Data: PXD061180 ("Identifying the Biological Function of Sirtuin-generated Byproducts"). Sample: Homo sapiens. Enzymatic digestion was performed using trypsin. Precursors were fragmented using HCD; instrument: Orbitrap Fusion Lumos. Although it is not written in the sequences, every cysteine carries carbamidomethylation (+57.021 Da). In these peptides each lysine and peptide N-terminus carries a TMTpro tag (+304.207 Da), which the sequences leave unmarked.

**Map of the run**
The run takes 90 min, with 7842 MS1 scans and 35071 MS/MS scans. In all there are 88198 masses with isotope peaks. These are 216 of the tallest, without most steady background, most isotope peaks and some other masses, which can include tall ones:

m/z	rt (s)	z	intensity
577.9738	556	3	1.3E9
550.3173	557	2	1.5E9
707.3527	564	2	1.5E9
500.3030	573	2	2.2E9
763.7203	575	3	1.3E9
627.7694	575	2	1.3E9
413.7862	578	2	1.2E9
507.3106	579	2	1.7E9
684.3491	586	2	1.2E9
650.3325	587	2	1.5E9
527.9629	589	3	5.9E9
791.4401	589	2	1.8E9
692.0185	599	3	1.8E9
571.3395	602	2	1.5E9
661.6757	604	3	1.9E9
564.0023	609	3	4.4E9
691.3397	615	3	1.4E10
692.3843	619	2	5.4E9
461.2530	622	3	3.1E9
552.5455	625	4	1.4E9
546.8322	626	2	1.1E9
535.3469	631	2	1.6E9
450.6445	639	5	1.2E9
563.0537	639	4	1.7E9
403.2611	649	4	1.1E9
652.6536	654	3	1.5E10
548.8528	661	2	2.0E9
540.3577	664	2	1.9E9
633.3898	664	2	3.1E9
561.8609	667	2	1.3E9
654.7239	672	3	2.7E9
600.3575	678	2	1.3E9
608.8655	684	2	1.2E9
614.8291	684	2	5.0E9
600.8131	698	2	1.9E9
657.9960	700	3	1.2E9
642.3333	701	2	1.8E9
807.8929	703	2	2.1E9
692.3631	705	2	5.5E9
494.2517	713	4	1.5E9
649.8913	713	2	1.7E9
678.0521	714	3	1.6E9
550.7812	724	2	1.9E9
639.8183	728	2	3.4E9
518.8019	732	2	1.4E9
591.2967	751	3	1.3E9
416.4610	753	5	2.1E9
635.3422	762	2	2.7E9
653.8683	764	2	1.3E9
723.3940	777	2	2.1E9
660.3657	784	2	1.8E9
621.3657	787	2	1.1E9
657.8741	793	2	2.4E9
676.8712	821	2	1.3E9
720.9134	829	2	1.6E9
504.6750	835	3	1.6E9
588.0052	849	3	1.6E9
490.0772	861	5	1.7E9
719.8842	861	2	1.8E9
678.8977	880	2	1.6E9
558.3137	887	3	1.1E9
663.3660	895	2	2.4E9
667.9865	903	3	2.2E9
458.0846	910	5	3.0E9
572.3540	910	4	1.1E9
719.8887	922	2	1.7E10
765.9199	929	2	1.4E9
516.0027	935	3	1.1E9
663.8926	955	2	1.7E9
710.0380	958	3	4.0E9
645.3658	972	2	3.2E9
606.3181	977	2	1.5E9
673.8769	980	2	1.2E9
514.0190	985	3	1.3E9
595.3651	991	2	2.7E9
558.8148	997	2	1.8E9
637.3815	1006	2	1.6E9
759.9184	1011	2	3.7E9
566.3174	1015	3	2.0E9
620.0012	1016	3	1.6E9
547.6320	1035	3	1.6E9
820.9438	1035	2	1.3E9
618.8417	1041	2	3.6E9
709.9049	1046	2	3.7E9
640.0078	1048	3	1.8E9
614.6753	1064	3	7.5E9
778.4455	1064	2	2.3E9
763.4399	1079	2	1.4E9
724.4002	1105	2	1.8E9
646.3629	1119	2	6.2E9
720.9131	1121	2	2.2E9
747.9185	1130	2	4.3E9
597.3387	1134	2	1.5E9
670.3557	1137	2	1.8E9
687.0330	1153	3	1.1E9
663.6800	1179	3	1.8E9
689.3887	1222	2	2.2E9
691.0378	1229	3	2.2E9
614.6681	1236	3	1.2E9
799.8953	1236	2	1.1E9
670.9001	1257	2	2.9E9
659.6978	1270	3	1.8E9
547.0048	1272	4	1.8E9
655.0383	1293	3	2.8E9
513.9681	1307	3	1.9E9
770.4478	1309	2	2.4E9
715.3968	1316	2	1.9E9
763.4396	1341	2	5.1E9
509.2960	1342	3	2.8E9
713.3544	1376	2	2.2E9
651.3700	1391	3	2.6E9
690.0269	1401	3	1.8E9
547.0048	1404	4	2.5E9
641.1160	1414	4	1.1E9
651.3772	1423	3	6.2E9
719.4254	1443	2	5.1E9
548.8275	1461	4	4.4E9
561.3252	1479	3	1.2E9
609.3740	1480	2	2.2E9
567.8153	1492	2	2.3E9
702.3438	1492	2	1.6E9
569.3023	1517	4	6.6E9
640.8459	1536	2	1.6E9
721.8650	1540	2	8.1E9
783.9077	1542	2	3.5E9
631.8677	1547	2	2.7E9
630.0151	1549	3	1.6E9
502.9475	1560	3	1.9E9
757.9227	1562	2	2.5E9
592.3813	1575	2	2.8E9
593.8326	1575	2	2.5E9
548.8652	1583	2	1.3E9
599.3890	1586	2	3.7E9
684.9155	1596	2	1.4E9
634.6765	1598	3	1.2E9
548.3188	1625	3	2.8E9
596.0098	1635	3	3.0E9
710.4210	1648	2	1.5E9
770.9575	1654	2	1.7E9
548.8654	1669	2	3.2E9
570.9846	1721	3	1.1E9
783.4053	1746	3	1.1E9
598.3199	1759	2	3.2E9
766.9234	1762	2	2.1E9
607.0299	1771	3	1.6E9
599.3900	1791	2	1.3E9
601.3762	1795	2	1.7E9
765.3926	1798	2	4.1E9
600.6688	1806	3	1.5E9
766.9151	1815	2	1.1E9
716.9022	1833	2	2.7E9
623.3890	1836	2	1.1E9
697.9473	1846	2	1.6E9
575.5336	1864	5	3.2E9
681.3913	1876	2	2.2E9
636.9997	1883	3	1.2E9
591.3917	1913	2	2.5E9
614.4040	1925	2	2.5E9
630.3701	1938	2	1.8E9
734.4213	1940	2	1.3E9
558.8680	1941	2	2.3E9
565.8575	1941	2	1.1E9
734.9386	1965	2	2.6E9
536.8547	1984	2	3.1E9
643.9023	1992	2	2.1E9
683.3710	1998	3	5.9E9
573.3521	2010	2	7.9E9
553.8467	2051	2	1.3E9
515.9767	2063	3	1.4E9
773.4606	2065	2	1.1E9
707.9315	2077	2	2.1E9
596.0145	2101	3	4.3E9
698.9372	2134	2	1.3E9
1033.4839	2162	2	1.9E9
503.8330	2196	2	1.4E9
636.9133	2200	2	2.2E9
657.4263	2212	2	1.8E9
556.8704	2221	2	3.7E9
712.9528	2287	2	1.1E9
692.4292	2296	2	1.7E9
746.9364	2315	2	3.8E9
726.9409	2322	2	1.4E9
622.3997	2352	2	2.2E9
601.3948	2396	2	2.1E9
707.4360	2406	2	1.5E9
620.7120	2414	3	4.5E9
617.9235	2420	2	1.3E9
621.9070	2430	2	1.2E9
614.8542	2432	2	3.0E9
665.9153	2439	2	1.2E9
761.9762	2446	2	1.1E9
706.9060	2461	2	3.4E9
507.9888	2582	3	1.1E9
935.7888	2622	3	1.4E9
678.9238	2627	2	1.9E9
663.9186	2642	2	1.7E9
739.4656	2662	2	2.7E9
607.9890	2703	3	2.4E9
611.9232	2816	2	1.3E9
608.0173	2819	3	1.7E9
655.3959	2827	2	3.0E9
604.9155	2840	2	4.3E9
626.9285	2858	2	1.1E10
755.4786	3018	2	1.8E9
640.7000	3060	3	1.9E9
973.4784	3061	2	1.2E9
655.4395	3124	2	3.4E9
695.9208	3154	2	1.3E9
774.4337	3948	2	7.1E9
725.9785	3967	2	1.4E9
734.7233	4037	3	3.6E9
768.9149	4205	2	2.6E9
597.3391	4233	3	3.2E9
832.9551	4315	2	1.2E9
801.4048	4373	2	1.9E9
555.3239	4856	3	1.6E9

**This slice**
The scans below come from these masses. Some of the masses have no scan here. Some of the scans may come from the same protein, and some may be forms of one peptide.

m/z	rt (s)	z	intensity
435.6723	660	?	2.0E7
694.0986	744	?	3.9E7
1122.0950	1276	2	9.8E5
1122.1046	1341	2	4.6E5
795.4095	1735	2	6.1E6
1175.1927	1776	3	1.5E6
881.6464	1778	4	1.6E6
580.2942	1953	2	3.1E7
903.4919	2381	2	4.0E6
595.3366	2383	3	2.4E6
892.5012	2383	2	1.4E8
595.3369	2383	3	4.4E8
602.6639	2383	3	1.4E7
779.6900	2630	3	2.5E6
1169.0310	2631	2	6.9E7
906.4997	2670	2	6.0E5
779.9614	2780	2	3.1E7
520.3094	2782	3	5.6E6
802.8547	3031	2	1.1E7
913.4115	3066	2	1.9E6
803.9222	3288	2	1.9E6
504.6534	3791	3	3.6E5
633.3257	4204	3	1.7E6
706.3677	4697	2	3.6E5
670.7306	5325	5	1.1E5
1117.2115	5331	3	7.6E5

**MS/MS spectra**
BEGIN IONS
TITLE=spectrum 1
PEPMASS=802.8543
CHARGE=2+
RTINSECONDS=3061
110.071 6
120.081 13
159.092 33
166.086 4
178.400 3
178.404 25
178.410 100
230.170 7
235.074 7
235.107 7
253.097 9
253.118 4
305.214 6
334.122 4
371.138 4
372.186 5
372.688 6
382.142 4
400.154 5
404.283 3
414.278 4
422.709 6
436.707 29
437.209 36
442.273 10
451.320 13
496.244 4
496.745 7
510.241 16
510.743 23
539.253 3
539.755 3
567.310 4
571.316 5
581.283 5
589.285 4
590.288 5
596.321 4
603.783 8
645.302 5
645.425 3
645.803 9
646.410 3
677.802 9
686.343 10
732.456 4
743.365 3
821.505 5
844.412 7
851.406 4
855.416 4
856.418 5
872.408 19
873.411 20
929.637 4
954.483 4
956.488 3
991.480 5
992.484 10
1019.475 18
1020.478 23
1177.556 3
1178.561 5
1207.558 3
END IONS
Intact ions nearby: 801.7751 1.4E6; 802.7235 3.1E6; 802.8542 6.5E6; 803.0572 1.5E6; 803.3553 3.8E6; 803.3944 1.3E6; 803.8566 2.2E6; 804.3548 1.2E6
Proposed peptide: HEDGEFWM(ox)SF (near certain)
Source protein: Calpain-2 catalytic subunit (CAPN2, P17655)
Peak identities:
imm. W: 159.092
b5++: 436.707
b6+ isotope: 1020.478
b5+ isotope: 873.411
b5+: 872.408
b6+: 1019.475
b6++: 510.241
imm. F: 120.081
b3+: 686.343
b1+: 442.273
a5+: 844.412
y2-H2O+: 235.107
imm. H: 110.071
cleaved tag: 305.214
a6+: 991.480
b2+: 571.316
y3+: 400.154
y1+: 166.086
a1+: 414.278
y2+: 253.118
y3-H2O+: 382.142
b4+: 743.365

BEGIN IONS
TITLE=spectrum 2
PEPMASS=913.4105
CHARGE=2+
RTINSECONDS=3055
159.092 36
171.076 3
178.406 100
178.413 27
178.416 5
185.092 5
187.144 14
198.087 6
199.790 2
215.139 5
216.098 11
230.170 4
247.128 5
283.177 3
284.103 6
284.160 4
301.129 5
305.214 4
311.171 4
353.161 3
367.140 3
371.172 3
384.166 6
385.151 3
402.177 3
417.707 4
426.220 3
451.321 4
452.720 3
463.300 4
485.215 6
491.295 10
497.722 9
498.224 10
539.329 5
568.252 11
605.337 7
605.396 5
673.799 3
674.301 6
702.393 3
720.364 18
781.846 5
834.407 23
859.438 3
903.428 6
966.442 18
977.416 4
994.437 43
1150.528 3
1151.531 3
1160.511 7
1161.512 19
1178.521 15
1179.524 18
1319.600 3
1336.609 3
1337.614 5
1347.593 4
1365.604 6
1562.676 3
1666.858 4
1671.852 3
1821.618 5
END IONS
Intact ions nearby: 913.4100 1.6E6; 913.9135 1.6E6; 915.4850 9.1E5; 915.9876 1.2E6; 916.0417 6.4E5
Proposed peptide: WNDNCPSWNTID (near certain)
Source protein: Calpain-2 catalytic subunit (CAPN2, P17655)
Peak identities:
b5+: 994.437
imm. W: 159.092
b4+: 834.407
a5+: 966.442
b7+ isotope: 1179.524
b3+: 720.364
b7+: 1178.521
b1+: 491.295
b7-H2O+: 1160.511
b2+: 605.337
internal PSWN: 485.215
internal WNT-H2O: 384.166
y2+: 247.128
b5-NH3+: 977.416
cleaved tag: 305.214
a1+: 463.300
internal PSW-H2O: 353.161
internal WNT: 402.177
a7+ isotope: 1151.531
b10-NH3+: 1562.676
internal PSW: 371.172
a7+: 1150.528

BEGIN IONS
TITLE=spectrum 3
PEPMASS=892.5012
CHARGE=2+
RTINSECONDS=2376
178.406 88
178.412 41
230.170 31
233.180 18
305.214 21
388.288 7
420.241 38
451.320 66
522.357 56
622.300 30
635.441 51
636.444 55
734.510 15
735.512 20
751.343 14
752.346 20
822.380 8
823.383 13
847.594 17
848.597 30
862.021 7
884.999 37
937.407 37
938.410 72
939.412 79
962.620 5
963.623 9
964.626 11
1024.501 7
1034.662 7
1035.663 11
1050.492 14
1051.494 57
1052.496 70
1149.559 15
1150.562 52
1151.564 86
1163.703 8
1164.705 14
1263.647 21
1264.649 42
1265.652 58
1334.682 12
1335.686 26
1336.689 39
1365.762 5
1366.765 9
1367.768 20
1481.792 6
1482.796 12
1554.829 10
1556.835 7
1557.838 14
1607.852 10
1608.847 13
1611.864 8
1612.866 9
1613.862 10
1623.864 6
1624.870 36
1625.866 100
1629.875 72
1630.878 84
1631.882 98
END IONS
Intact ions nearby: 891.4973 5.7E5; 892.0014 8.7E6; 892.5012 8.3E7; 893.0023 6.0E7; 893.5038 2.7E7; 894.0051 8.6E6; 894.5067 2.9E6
Proposed peptide: DSDEADLVLAK (near certain)
Source protein: Chromobox protein homolog 3 (CBX3, Q13185)
Peak identities:
y1+: 451.320
y2+: 522.357
y3+: 635.441
b1+: 420.241
b6+: 937.407
b3+: 622.300
cleaved tag: 305.214
y5+: 847.594
y4+: 734.510
b8+: 1149.559
b7+: 1050.492
b4+: 751.343
b5+: 822.380
y6+: 962.620

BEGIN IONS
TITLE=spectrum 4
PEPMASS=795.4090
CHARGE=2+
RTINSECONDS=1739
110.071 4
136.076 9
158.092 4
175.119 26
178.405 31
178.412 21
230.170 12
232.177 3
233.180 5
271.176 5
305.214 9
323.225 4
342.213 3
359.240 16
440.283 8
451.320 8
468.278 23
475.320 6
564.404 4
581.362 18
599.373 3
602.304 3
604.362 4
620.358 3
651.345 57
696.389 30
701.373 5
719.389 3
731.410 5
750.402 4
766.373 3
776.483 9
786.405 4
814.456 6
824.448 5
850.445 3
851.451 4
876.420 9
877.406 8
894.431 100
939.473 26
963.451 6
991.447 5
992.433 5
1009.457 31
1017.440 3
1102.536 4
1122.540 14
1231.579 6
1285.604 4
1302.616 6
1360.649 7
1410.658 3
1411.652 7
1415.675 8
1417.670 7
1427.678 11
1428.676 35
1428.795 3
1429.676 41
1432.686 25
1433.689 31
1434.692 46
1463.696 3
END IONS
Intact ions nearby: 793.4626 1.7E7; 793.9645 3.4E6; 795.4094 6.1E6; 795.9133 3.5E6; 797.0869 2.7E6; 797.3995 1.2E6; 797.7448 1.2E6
Proposed peptide: YLN(deam)QDYEALR (near certain)
Source protein: Calpain-2 catalytic subunit (CAPN2, P17655)
Peak identities:
y7+: 894.431
y5+: 651.345
y8+: 1009.457
b3+: 696.389
y1+: 175.119
b5+: 939.473
b1+: 468.278
b2+: 581.362
y3+: 359.240
y9+: 1122.540
y7-H2O+: 876.420
cleaved tag: 305.214
imm. Y: 136.076
a1+: 440.283
y7-NH3+: 877.406
b8+: 1302.616
b7+: 1231.579
b4+: 824.448
y8-NH3+: 992.433
y8-H2O+: 991.447
y2-NH3+: 271.176
y1-NH3+: 158.092
b6+: 1102.536
precursor-H2O++: 786.405
y6+: 766.373
y3-NH3+: 342.213

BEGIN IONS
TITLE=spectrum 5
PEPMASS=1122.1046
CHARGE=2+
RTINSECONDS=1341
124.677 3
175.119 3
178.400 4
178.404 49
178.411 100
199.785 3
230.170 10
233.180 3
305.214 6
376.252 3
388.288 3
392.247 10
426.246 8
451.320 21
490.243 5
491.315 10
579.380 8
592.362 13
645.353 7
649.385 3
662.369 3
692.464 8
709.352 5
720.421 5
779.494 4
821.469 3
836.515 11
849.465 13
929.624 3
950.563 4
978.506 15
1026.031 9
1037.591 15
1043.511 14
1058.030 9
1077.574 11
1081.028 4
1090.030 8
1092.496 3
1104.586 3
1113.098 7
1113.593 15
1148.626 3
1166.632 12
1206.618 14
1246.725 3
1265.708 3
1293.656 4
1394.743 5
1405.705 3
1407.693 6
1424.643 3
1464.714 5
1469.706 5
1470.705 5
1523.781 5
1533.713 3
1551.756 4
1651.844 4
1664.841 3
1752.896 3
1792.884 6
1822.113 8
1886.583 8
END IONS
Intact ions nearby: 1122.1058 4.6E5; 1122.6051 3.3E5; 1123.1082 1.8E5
Proposed peptide: SVTGAEEVESNGSLQK (near certain)
Source protein: Calpain-2 catalytic subunit (CAPN2, P17655)
Peak identities:
y1+: 451.320
b7+: 978.506
precursor-NH3++: 1113.593
y7+: 1037.591
b9+: 1206.618
b3+: 592.362
b6+: 849.465
y8+: 1166.632
b8+: 1077.574
y5+: 836.515
b1+: 392.247
b2+: 491.315
y3+: 692.464
y2+: 579.380
precursor-H2O++: 1113.098
b15+: 1792.884
cleaved tag: 305.214
b11+: 1407.693
y10+: 1394.743
b5+: 720.421
b12+: 1464.714
y11+: 1523.781
y13+: 1651.844
b10+: 1293.656
b13+: 1551.756
y4+: 779.494
y6+: 950.563
y9+: 1265.708
b4+: 649.385
a6+: 821.469
b14+: 1664.841
y8-H2O+: 1148.626
y14+: 1752.896

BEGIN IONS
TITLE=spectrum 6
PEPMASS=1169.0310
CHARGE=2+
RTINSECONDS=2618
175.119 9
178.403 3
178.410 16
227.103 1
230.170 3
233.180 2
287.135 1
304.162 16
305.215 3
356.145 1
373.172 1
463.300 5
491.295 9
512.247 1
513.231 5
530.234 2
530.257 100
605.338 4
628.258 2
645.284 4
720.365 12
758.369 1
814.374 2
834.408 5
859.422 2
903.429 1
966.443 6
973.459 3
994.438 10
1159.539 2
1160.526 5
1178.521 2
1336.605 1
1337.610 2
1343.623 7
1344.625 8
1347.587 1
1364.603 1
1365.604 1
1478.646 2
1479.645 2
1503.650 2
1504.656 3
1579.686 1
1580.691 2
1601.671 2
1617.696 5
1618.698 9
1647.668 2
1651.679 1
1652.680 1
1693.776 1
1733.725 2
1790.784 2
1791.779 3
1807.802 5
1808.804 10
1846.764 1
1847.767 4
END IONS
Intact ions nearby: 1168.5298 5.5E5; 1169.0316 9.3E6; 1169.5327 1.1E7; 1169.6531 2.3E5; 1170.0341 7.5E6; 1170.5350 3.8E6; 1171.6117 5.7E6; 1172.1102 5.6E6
Relative to scan 2, the neutral mass is about 511.24 Da heavier. Shared peaks include scan 2's b1+, b2+, b3+, b4+, b5+ and b7+. Moved by the same mass: scan 2's y2+ to 758.369 (y6+ here).
Proposed peptide: WNDNCPSWNTIDPEER (near certain)
Source protein: Calpain-2 catalytic subunit (CAPN2, P17655)
Peak identities:
y4+: 530.257
y2+: 304.162
b3+: 720.365
b12+ isotope: 1808.804
b5+: 994.438
y1+: 175.119
y13+ isotope: 1618.698
b1+: 491.295
y11+ isotope: 1344.625
y11+: 1343.623
a5+: 966.443
y4-NH3+: 513.231
a1+: 463.300
precursor-NH3++: 1160.526
y13+: 1617.696
b4+: 834.408
b12+: 1807.802
y5+: 645.284
b2+: 605.338
cleaved tag: 305.215
y8+: 973.459
b12-NH3+ isotope: 1791.779
y12+ isotope: 1504.656
b7+: 1178.521
b12-NH3+: 1790.784
a8+ isotope: 1337.610
b9+ isotope: 1479.645
y7+: 859.422
y12+: 1503.650
y5-NH3+: 628.258
b10+ isotope: 1580.691
b9+: 1478.646
y9+: 1159.539
y15+: 1846.764
y4-H2O+: 512.247
y2-NH3+: 287.135
b8+ isotope: 1365.604
a8+: 1336.605
b8+: 1364.603
internal PE: 227.103
internal PEE: 356.145
y6+: 758.369
b10+: 1579.686
b8-NH3+: 1347.587

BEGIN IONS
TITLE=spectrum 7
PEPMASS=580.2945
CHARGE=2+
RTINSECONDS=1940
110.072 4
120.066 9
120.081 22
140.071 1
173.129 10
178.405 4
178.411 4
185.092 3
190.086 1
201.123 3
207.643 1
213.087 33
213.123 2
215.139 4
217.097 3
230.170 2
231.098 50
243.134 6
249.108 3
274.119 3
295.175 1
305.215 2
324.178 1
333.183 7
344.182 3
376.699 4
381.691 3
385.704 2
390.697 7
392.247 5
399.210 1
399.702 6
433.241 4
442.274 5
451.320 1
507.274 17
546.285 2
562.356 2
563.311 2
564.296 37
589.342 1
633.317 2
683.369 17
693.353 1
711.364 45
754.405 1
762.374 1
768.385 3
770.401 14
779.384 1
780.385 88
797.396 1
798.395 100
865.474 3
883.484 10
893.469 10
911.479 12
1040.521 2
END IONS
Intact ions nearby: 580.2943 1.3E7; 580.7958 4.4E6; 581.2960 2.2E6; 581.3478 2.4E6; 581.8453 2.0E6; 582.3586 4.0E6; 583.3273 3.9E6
Proposed peptide: SDGFSIET (near certain)
Source protein: Calpain-2 catalytic subunit (CAPN2, P17655)
Peak identities:
b5+: 798.395
b5-H2O+: 780.385
y2-H2O+: 231.098
b4+: 711.364
b3+: 564.296
imm. F: 120.081
b2+: 507.274
a4+: 683.369
a5+: 770.401
b6+: 911.479
a6+: 883.484
b6-H2O+: 893.469
internal SI-CO: 173.129
y1+: 120.066
internal IE: 243.134
b1+: 392.247
internal IE-CO: 215.139
internal SI: 201.123
y3-H2O+: 344.182
y2+: 249.108
b7+: 1040.521
cleaved tag: 305.215
b3-H2O+: 546.285
b4-H2O+: 693.353

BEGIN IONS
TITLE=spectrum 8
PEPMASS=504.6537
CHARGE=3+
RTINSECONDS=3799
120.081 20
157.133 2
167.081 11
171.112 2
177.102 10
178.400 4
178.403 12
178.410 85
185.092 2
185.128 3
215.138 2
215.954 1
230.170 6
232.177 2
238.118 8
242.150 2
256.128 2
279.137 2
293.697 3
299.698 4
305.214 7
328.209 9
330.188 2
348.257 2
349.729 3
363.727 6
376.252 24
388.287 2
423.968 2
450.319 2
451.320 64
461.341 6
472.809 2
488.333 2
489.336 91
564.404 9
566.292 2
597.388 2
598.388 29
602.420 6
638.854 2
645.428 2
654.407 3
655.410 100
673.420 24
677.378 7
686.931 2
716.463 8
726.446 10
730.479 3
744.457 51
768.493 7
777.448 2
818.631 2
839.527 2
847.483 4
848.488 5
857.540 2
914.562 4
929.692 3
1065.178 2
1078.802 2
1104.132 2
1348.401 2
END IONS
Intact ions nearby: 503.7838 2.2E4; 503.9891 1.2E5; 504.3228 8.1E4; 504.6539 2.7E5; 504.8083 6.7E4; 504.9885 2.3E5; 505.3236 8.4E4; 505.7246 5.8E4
Proposed peptide: AIPSALGFK (near certain)
Source protein: Calpain-2 catalytic subunit (CAPN2, P17655)
Peak identities:
y3+: 655.410
b2+: 489.336
y1+: 451.320
b5+: 744.457
y2+: 598.388
b1+: 376.252
b4+: 673.420
imm. F: 120.081
internal PS-H2O: 167.081
b5-H2O+: 726.446
y3++: 328.209
internal PSA-H2O: 238.118
a5+: 716.463
y4+: 768.493
cleaved tag: 305.214
a2+: 461.341
b7+: 914.562
y2++: 299.698
internal AL: 185.128
a4+: 645.428
internal AL-CO: 157.133
b6+: 857.540
internal PS: 185.092
a1+: 348.257
internal PSA: 256.128
y5+: 839.527
internal ALG: 242.150
internal LG: 171.112

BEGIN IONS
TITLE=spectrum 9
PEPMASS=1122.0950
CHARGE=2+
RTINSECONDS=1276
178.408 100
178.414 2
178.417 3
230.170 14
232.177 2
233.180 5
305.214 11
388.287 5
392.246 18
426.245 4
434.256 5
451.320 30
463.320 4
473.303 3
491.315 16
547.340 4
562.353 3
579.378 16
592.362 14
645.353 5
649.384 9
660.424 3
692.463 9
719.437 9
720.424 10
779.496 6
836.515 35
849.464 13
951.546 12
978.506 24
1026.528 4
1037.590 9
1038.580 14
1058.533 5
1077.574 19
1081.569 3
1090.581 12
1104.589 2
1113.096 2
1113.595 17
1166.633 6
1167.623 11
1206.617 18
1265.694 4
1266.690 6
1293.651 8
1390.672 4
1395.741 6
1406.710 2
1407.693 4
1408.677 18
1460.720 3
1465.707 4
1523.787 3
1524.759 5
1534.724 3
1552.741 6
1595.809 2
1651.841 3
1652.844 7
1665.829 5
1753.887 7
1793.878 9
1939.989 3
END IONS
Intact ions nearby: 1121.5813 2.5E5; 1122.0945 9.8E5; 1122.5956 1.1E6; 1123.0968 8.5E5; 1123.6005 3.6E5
The same precursor as scan 5. Shared peaks include that scan's y3+, y4+, y5+, y7+, y8+, y9+, y11+ and y13+.
Proposed peptide: SVTGAEEVESNGSLQK (very likely)
Source protein: Calpain-2 catalytic subunit (CAPN2, P17655)
Peak identities:
y5+: 836.515
y1+: 451.320
b7+: 978.506
b8+: 1077.574
b9+: 1206.617
b1+: 392.246
precursor-NH3++: 1113.595
b2+: 491.315
y2+: 579.378
b3+: 592.362
b6+: 849.464
cleaved tag: 305.214
b5+: 720.424
y7+: 1037.590
b4+: 649.384
y3+: 692.463
b10+: 1293.651
y4+: 779.496
y8+: 1166.633
a2+: 463.320
b11+: 1407.693
b11-NH3+: 1390.672
y9+: 1265.694
y2-NH3+: 562.353
b2-H2O+: 473.303
y13+: 1651.841
b13-NH3+: 1534.724
y11+: 1523.787
precursor-H2O++: 1113.096

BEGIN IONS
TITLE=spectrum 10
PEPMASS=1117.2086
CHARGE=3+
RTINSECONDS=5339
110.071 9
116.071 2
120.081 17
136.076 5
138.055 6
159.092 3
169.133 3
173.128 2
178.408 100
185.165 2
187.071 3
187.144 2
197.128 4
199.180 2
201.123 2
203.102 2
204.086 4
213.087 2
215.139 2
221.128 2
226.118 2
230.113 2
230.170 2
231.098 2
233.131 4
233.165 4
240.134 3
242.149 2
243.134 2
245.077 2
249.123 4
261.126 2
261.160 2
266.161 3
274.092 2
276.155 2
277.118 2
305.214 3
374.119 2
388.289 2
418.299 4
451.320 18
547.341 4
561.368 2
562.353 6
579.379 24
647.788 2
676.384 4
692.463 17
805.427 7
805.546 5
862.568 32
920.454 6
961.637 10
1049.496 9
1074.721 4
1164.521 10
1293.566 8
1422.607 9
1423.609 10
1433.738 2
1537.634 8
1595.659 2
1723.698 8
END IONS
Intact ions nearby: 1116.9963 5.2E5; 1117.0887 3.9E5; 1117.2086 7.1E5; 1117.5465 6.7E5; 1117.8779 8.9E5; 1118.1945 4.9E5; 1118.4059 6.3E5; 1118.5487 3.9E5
Proposed peptide: LEEEDEDEEDGESGCTFLVGLIQK (near certain)
Source protein: Calpain-2 catalytic subunit (CAPN2, P17655)
Peak identities:
y5+: 862.568
y2+: 579.379
y1+: 451.320
imm. F: 120.081
y3+: 692.463
b9+ isotope: 1423.609
b7+: 1164.521
y6+: 961.637
b6+: 1049.496
b9+: 1422.607
b12+: 1723.698
b8+: 1293.566
b10+: 1537.634
b4+: 805.427
b5+: 920.454
y2-NH3+: 562.353
y4+: 805.546
b3+: 676.384
b2+: 547.341
y7+: 1074.721
b1+: 418.299
internal FL-CO: 233.165
internal TF: 249.123
cleaved tag: 305.214
internal GE: 187.071
internal ED: 245.077
internal FL: 261.160
internal IQ: 242.149
internal TF-CO: 221.128
y2-H2O+: 561.368
internal EED: 374.119

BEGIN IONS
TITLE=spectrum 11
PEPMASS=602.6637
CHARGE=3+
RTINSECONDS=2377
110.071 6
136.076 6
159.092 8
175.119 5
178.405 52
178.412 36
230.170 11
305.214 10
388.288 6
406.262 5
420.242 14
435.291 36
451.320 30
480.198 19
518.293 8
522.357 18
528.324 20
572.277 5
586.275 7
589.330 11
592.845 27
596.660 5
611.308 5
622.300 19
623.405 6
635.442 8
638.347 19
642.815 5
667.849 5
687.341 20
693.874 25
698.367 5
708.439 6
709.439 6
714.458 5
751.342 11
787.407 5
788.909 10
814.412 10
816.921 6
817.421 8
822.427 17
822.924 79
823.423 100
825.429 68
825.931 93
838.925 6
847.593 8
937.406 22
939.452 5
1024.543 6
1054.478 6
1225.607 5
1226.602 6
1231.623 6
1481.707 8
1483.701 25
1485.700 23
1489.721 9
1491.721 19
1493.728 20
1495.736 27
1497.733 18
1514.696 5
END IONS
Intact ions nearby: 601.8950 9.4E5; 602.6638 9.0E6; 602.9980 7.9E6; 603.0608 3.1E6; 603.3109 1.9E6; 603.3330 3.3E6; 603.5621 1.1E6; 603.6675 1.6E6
Relative to scan 3, this peptide measures about 21.98 Da heavier. Recurring here: scan 3's b1+, b3+, b4+, y1+, y2+, y3+ and y5+.
Proposed peptide: DSDEADLVLAK plus a sodium ion in place of a proton (+21.982 Da), site not determined (very likely)
Source protein: Chromobox protein homolog 3 (CBX3, Q13185)
Peak identities:
y1+: 451.320
y8++: 592.845
y10++: 693.874
y7++: 528.324
b3+: 622.300
y2+: 522.357
b1+: 420.242
b4+: 751.342
cleaved tag: 305.214
y3+: 635.442
y5+: 847.593
precursor-H2O+++: 596.660

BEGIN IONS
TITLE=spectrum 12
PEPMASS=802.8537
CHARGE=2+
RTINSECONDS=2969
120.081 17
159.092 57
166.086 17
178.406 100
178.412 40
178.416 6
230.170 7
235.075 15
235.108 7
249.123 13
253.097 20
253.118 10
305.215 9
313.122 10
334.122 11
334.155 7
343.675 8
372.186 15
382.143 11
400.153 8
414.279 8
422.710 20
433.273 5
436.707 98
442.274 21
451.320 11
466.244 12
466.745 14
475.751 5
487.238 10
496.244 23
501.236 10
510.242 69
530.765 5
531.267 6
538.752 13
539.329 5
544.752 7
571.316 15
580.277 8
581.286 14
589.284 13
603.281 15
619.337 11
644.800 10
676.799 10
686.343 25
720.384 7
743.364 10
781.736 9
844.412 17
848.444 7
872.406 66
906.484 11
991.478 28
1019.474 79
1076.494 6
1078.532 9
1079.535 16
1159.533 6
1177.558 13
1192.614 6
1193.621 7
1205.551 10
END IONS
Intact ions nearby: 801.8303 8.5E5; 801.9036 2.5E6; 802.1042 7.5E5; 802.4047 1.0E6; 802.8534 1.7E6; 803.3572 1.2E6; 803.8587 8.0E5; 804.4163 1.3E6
Same precursor as scan 1, but 2 min earlier. Shared peaks include that scan's b4+, b5+, b5++, b6+, b6++, y1+, y2+ and y3+.
Proposed peptide: HEDGEFWM(ox)SF (near certain)
Source protein: Calpain-2 catalytic subunit (CAPN2, P17655)
Peak identities:
b5++: 436.707
b6+: 1019.474
b6++: 510.242
b5+: 872.406
imm. W: 159.092
a6+: 991.478
b3+: 686.343
b1+: 442.274
imm. F: 120.081
y1+: 166.086
a5+: 844.412
internal M(ox)S: 235.075
b7++: 603.281
b2+: 571.316
a7+: 1177.558
y3-H2O+: 382.143
internal WM(ox): 334.122
y2+: 253.118
b8++: 676.799
b4+: 743.364
b7+: 1205.551
b6-H2O++: 501.236
cleaved tag: 305.215
y3+: 400.153
a1+: 414.279
internal FW: 334.155
y2-H2O+: 235.108

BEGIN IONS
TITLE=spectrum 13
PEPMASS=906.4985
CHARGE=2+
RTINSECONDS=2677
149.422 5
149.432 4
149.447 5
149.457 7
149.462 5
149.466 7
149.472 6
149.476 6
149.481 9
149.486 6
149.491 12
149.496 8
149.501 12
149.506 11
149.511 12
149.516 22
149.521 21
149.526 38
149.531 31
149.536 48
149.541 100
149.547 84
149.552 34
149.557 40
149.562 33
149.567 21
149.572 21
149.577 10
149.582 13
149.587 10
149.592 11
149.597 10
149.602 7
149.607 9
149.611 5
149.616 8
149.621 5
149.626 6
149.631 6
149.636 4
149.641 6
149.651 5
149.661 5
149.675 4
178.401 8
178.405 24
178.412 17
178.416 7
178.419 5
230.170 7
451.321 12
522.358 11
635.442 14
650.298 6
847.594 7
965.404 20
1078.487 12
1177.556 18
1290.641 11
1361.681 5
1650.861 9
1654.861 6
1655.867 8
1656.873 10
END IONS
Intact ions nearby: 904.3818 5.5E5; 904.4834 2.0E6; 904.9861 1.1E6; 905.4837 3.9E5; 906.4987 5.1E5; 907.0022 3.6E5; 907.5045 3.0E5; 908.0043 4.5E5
Proposed peptide: DS(fo)DEADLVLAK (toss-up)
Source protein: Chromobox protein homolog 3 (CBX3, Q13185), if the peptide is right
Peak identities:
b6+: 965.404
b8+: 1177.556
y3+: 635.442
y1+: 451.321
b7+: 1078.487
b9+: 1290.641
y2+: 522.358
y5+: 847.594
b3+: 650.298
b10+: 1361.681

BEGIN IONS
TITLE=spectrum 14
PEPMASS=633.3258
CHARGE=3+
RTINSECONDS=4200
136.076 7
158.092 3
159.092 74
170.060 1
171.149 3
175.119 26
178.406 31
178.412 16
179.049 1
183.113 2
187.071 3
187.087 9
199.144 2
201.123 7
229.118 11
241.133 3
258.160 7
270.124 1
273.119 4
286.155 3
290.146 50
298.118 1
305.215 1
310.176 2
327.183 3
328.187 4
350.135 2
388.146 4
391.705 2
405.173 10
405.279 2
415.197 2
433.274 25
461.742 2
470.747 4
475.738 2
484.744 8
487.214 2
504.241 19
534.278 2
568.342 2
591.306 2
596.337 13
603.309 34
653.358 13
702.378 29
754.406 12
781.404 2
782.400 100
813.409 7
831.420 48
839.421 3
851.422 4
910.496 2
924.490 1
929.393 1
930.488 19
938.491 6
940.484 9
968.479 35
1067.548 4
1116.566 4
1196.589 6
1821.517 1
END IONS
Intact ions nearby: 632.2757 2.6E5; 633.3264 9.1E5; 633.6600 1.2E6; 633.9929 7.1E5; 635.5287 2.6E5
Proposed peptide: QYGEWVEVVVDDR (near certain)
Source protein: Calpain-2 catalytic subunit (CAPN2, P17655)
Peak identities:
b4+: 782.400
imm. W: 159.092
y2+: 290.146
y7+: 831.420
b5+: 968.479
y5+: 603.309
y6+: 702.378
y1+: 175.119
b1+: 433.274
y8+: 930.488
y4+: 504.241
b3+: 653.358
b2+: 596.337
a4+: 754.406
internal VE: 229.118
y3+: 405.173
a5+: 940.484
y7-H2O+: 813.409
internal VE-CO: 201.123
internal WV-CO: 258.160
imm. Y: 136.076
b7+: 1196.589
y3-NH3+: 388.146
b6+: 1067.548
y9+: 1116.566
internal VEV: 328.187
y2-NH3+: 273.119
internal VV-CO: 171.149
internal GE: 187.071
internal WV: 286.155
y1-NH3+: 158.092
internal VV: 199.144
y4-NH3+: 487.214
internal YGE: 350.135
internal EWV: 415.197
a2+: 568.342
internal VEV-H2O: 310.176
a1+: 405.279
cleaved tag: 305.215

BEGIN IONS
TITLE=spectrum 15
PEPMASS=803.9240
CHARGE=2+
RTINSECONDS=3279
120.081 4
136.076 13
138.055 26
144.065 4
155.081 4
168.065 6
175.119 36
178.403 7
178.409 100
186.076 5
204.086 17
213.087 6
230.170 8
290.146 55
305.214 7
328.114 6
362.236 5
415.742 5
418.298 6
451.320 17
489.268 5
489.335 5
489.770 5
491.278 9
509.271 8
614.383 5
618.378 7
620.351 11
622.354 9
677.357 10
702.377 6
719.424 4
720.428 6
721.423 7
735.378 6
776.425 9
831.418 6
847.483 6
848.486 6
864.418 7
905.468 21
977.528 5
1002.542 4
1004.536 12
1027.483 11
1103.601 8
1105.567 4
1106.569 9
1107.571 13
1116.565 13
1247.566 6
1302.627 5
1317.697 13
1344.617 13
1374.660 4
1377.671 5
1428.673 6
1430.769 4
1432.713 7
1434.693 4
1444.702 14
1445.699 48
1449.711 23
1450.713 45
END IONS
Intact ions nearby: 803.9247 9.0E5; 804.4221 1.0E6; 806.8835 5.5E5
Against scan 14, the neutral mass is about 291.12 Da lighter. Recurring here: scan 14's y1+, y2+, y6+, y7+ and y9+. Shifted by that mass: that scan's b3+ to 362.236 (b1+ here), b4+ to 491.278 (b2+ here), b5+ to 677.357 (b3+ here), b6+ to 776.425 (b4+ here), b7+ to 905.468 (b5+ here).
Proposed peptide: GEWVEVVVDDR (near certain)
Source protein: Calpain-2 catalytic subunit (CAPN2, P17655)
Peak identities:
y2+: 290.146
y1+: 175.119
b5+: 905.468
b9+: 1317.697
y9+: 1116.565
b6+: 1004.536
b3+: 677.357
b4+: 776.425
b2+: 491.278
b7+: 1103.601
cleaved tag: 305.214
y6+: 702.377
y7+: 831.418
b1+: 362.236

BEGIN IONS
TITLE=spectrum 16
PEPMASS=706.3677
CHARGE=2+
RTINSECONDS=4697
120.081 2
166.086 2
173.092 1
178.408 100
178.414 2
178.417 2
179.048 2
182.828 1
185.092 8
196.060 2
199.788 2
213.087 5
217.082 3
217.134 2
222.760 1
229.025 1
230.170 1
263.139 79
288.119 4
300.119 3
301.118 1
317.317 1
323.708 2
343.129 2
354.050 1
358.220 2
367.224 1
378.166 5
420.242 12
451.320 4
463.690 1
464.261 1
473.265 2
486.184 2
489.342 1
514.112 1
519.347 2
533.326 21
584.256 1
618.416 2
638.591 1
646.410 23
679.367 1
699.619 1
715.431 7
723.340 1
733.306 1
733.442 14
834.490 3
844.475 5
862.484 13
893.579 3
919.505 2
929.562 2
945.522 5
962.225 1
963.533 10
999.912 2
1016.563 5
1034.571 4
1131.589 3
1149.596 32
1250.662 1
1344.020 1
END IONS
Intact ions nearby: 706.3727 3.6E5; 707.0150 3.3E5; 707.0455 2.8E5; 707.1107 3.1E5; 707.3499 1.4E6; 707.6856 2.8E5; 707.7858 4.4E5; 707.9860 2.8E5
Proposed peptide: DLLSETADPF (near certain)
Source protein: Mannose-1-phosphate guanylyltransferase catalytic subunit beta (GMPPB, Q9Y5P6)
Peak identities:
y2+: 263.139
b8+: 1149.596
b3+: 646.410
b2+: 533.326
b4+: 733.442
b5+: 862.484
b1+: 420.242
b6+: 963.533
internal DP-CO: 185.092
b4-H2O+: 715.431
b5-H2O+: 844.475
internal DP: 213.087
y3+: 378.166
b6-H2O+: 945.522
b7-H2O+: 1016.563
internal TAD: 288.119
b7+: 1034.571
b8-H2O+: 1131.589
internal SE: 217.082
a5+: 834.490
imm. F: 120.081
a3+: 618.416
y1+: 166.086
internal TA: 173.092

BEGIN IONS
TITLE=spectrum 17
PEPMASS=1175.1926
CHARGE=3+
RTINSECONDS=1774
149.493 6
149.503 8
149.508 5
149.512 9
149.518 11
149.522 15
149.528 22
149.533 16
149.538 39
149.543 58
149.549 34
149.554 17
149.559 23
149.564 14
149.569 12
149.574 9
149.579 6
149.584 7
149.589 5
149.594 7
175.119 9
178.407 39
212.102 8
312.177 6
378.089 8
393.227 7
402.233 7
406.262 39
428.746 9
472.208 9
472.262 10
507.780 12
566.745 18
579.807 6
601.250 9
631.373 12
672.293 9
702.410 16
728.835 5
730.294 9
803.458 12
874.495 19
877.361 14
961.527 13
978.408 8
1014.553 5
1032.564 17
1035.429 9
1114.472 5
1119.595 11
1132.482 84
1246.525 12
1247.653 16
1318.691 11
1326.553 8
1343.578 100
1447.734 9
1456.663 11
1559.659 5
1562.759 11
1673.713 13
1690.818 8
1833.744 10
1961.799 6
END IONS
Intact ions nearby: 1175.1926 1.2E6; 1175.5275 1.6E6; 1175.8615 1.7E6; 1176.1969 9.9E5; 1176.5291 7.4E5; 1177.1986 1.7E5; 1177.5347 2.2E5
Proposed peptide: TPGAATASASGAAEDGACGCLPNPGTFEECHR (near certain)
Source protein: Mitochondrial import receptor subunit TOM40 homolog (TOMM40, O96008)
Peak identities:
y11+: 1343.578
y9+: 1132.482
b1+: 406.262
b7+: 874.495
y9++: 566.745
b9+: 1032.564
b5+: 702.410
b12+: 1247.653
y6+: 877.361
b8+: 961.527
y14+: 1673.713
y10+: 1246.525
b4+: 631.373
b6+: 803.458
b10+: 1119.595
y12+: 1456.663
b13+: 1318.691
b15+: 1562.759
y15+: 1833.744
y8+: 1035.429
b14+: 1447.734
y11++: 672.293
y3+: 472.208
y4+: 601.250
y5+: 730.294
y1+: 175.119
internal PN: 212.102
internal CGC: 378.089
y11-NH3+: 1326.553
y7+: 978.408
b17+: 1690.818
y2+: 312.177
y17+: 1961.799
b9-H2O+: 1014.553
y9-H2O+: 1114.472
y31++: 1559.659
y12++: 728.835

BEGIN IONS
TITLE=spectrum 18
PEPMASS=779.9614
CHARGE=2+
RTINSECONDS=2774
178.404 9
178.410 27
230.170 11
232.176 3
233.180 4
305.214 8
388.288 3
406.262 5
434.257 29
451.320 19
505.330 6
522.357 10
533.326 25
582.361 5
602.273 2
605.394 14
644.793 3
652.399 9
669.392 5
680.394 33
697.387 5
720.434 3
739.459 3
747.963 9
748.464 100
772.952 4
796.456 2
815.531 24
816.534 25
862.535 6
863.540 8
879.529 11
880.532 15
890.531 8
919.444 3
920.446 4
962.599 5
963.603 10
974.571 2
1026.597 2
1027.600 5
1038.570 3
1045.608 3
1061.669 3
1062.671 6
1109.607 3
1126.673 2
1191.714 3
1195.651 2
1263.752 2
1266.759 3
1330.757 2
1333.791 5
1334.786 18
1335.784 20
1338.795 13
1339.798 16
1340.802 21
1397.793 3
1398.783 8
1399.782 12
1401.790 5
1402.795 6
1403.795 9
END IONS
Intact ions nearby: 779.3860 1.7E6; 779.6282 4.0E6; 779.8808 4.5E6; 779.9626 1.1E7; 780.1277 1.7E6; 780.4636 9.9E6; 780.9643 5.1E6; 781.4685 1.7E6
Proposed peptide: EVFPIM(ox)AK (near certain)
Source protein: Mannose-1-phosphate guanylyltransferase catalytic subunit beta (GMPPB, Q9Y5P6)
Peak identities:
b3+: 680.394
b1+: 434.257
b2+: 533.326
y5-CH4SO+ isotope: 816.534
y5-CH4SO+: 815.531
y1+: 451.320
y3-CH4SO+: 605.394
y5+: 879.529
y2+: 522.357
a3+: 652.399
precursor-CH4SO++: 747.963
cleaved tag: 305.214
b5+: 890.531
a2+: 505.330
a5+: 862.535
y6-CH4SO+: 962.599
y3+: 669.392
a1+: 406.262
y7-CH4SO+: 1061.669
y6+: 1026.597

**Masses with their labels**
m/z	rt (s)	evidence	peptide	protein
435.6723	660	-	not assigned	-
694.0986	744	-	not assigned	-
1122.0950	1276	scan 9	SVTGAEEVESNGSLQK	CAPN2
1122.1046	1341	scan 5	SVTGAEEVESNGSLQK	CAPN2
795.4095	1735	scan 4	YLN(deam)QDYEALR	CAPN2
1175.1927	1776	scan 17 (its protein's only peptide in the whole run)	TPGAATASASGAAEDGACGCLPNPGTFEECHR	TOMM40 (rests on one peptide)
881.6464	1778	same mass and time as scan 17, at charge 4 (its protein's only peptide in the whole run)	TPGAATASASGAAEDGACGCLPNPGTFEECHR	TOMM40 (rests on one peptide)
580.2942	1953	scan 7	SDGFSIET	CAPN2
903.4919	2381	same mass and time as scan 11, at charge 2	DSDEADLVLAK and a sodium ion in place of a proton (+21.982 Da), position not fixed by the fragments	CBX3
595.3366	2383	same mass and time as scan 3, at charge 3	DSDEADLVLAK	CBX3
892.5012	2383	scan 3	DSDEADLVLAK	CBX3
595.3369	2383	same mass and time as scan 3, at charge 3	DSDEADLVLAK	CBX3
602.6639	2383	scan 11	DSDEADLVLAK, carrying a sodium ion in place of a proton (+21.982 Da) at an undetermined site	CBX3
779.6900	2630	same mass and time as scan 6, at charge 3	WNDNCPSWNTIDPEER	CAPN2
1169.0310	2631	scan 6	WNDNCPSWNTIDPEER	CAPN2
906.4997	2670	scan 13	DS(fo)DEADLVLAK (only a guess)	CBX3, if the peptide is right
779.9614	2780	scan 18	EVFPIM(ox)AK	GMPPB
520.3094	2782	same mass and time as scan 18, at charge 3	EVFPIM(ox)AK	GMPPB
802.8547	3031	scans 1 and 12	HEDGEFWM(ox)SF	CAPN2
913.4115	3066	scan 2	WNDNCPSWNTID	CAPN2
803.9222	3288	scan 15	GEWVEVVVDDR	CAPN2
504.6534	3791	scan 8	AIPSALGFK	CAPN2
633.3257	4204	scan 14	QYGEWVEVVVDDR	CAPN2
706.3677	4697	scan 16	DLLSETADPF	GMPPB
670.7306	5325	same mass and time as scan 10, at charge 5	LEEEDEDEEDGESGCTFLVGLIQK	CAPN2
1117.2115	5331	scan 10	LEEEDEDEEDGESGCTFLVGLIQK	CAPN2

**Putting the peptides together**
- Scans 1, 2, 4, 5, 6, 7, 8, 9, 10, 12, 14 and 15: 10 peptides of Calpain-2 catalytic subunit (CAPN2, P17655). These scans cover residues 27-36, 53-61, 145-157, 265-280, 297-312, 319-328, 391-414 and 569-576 of its 700 residues.
- Scans 16 and 18: 2 peptides of Mannose-1-phosphate guanylyltransferase catalytic subunit beta (GMPPB, Q9Y5P6). These scans cover residues 95-104 and 196-203 of its 360 residues.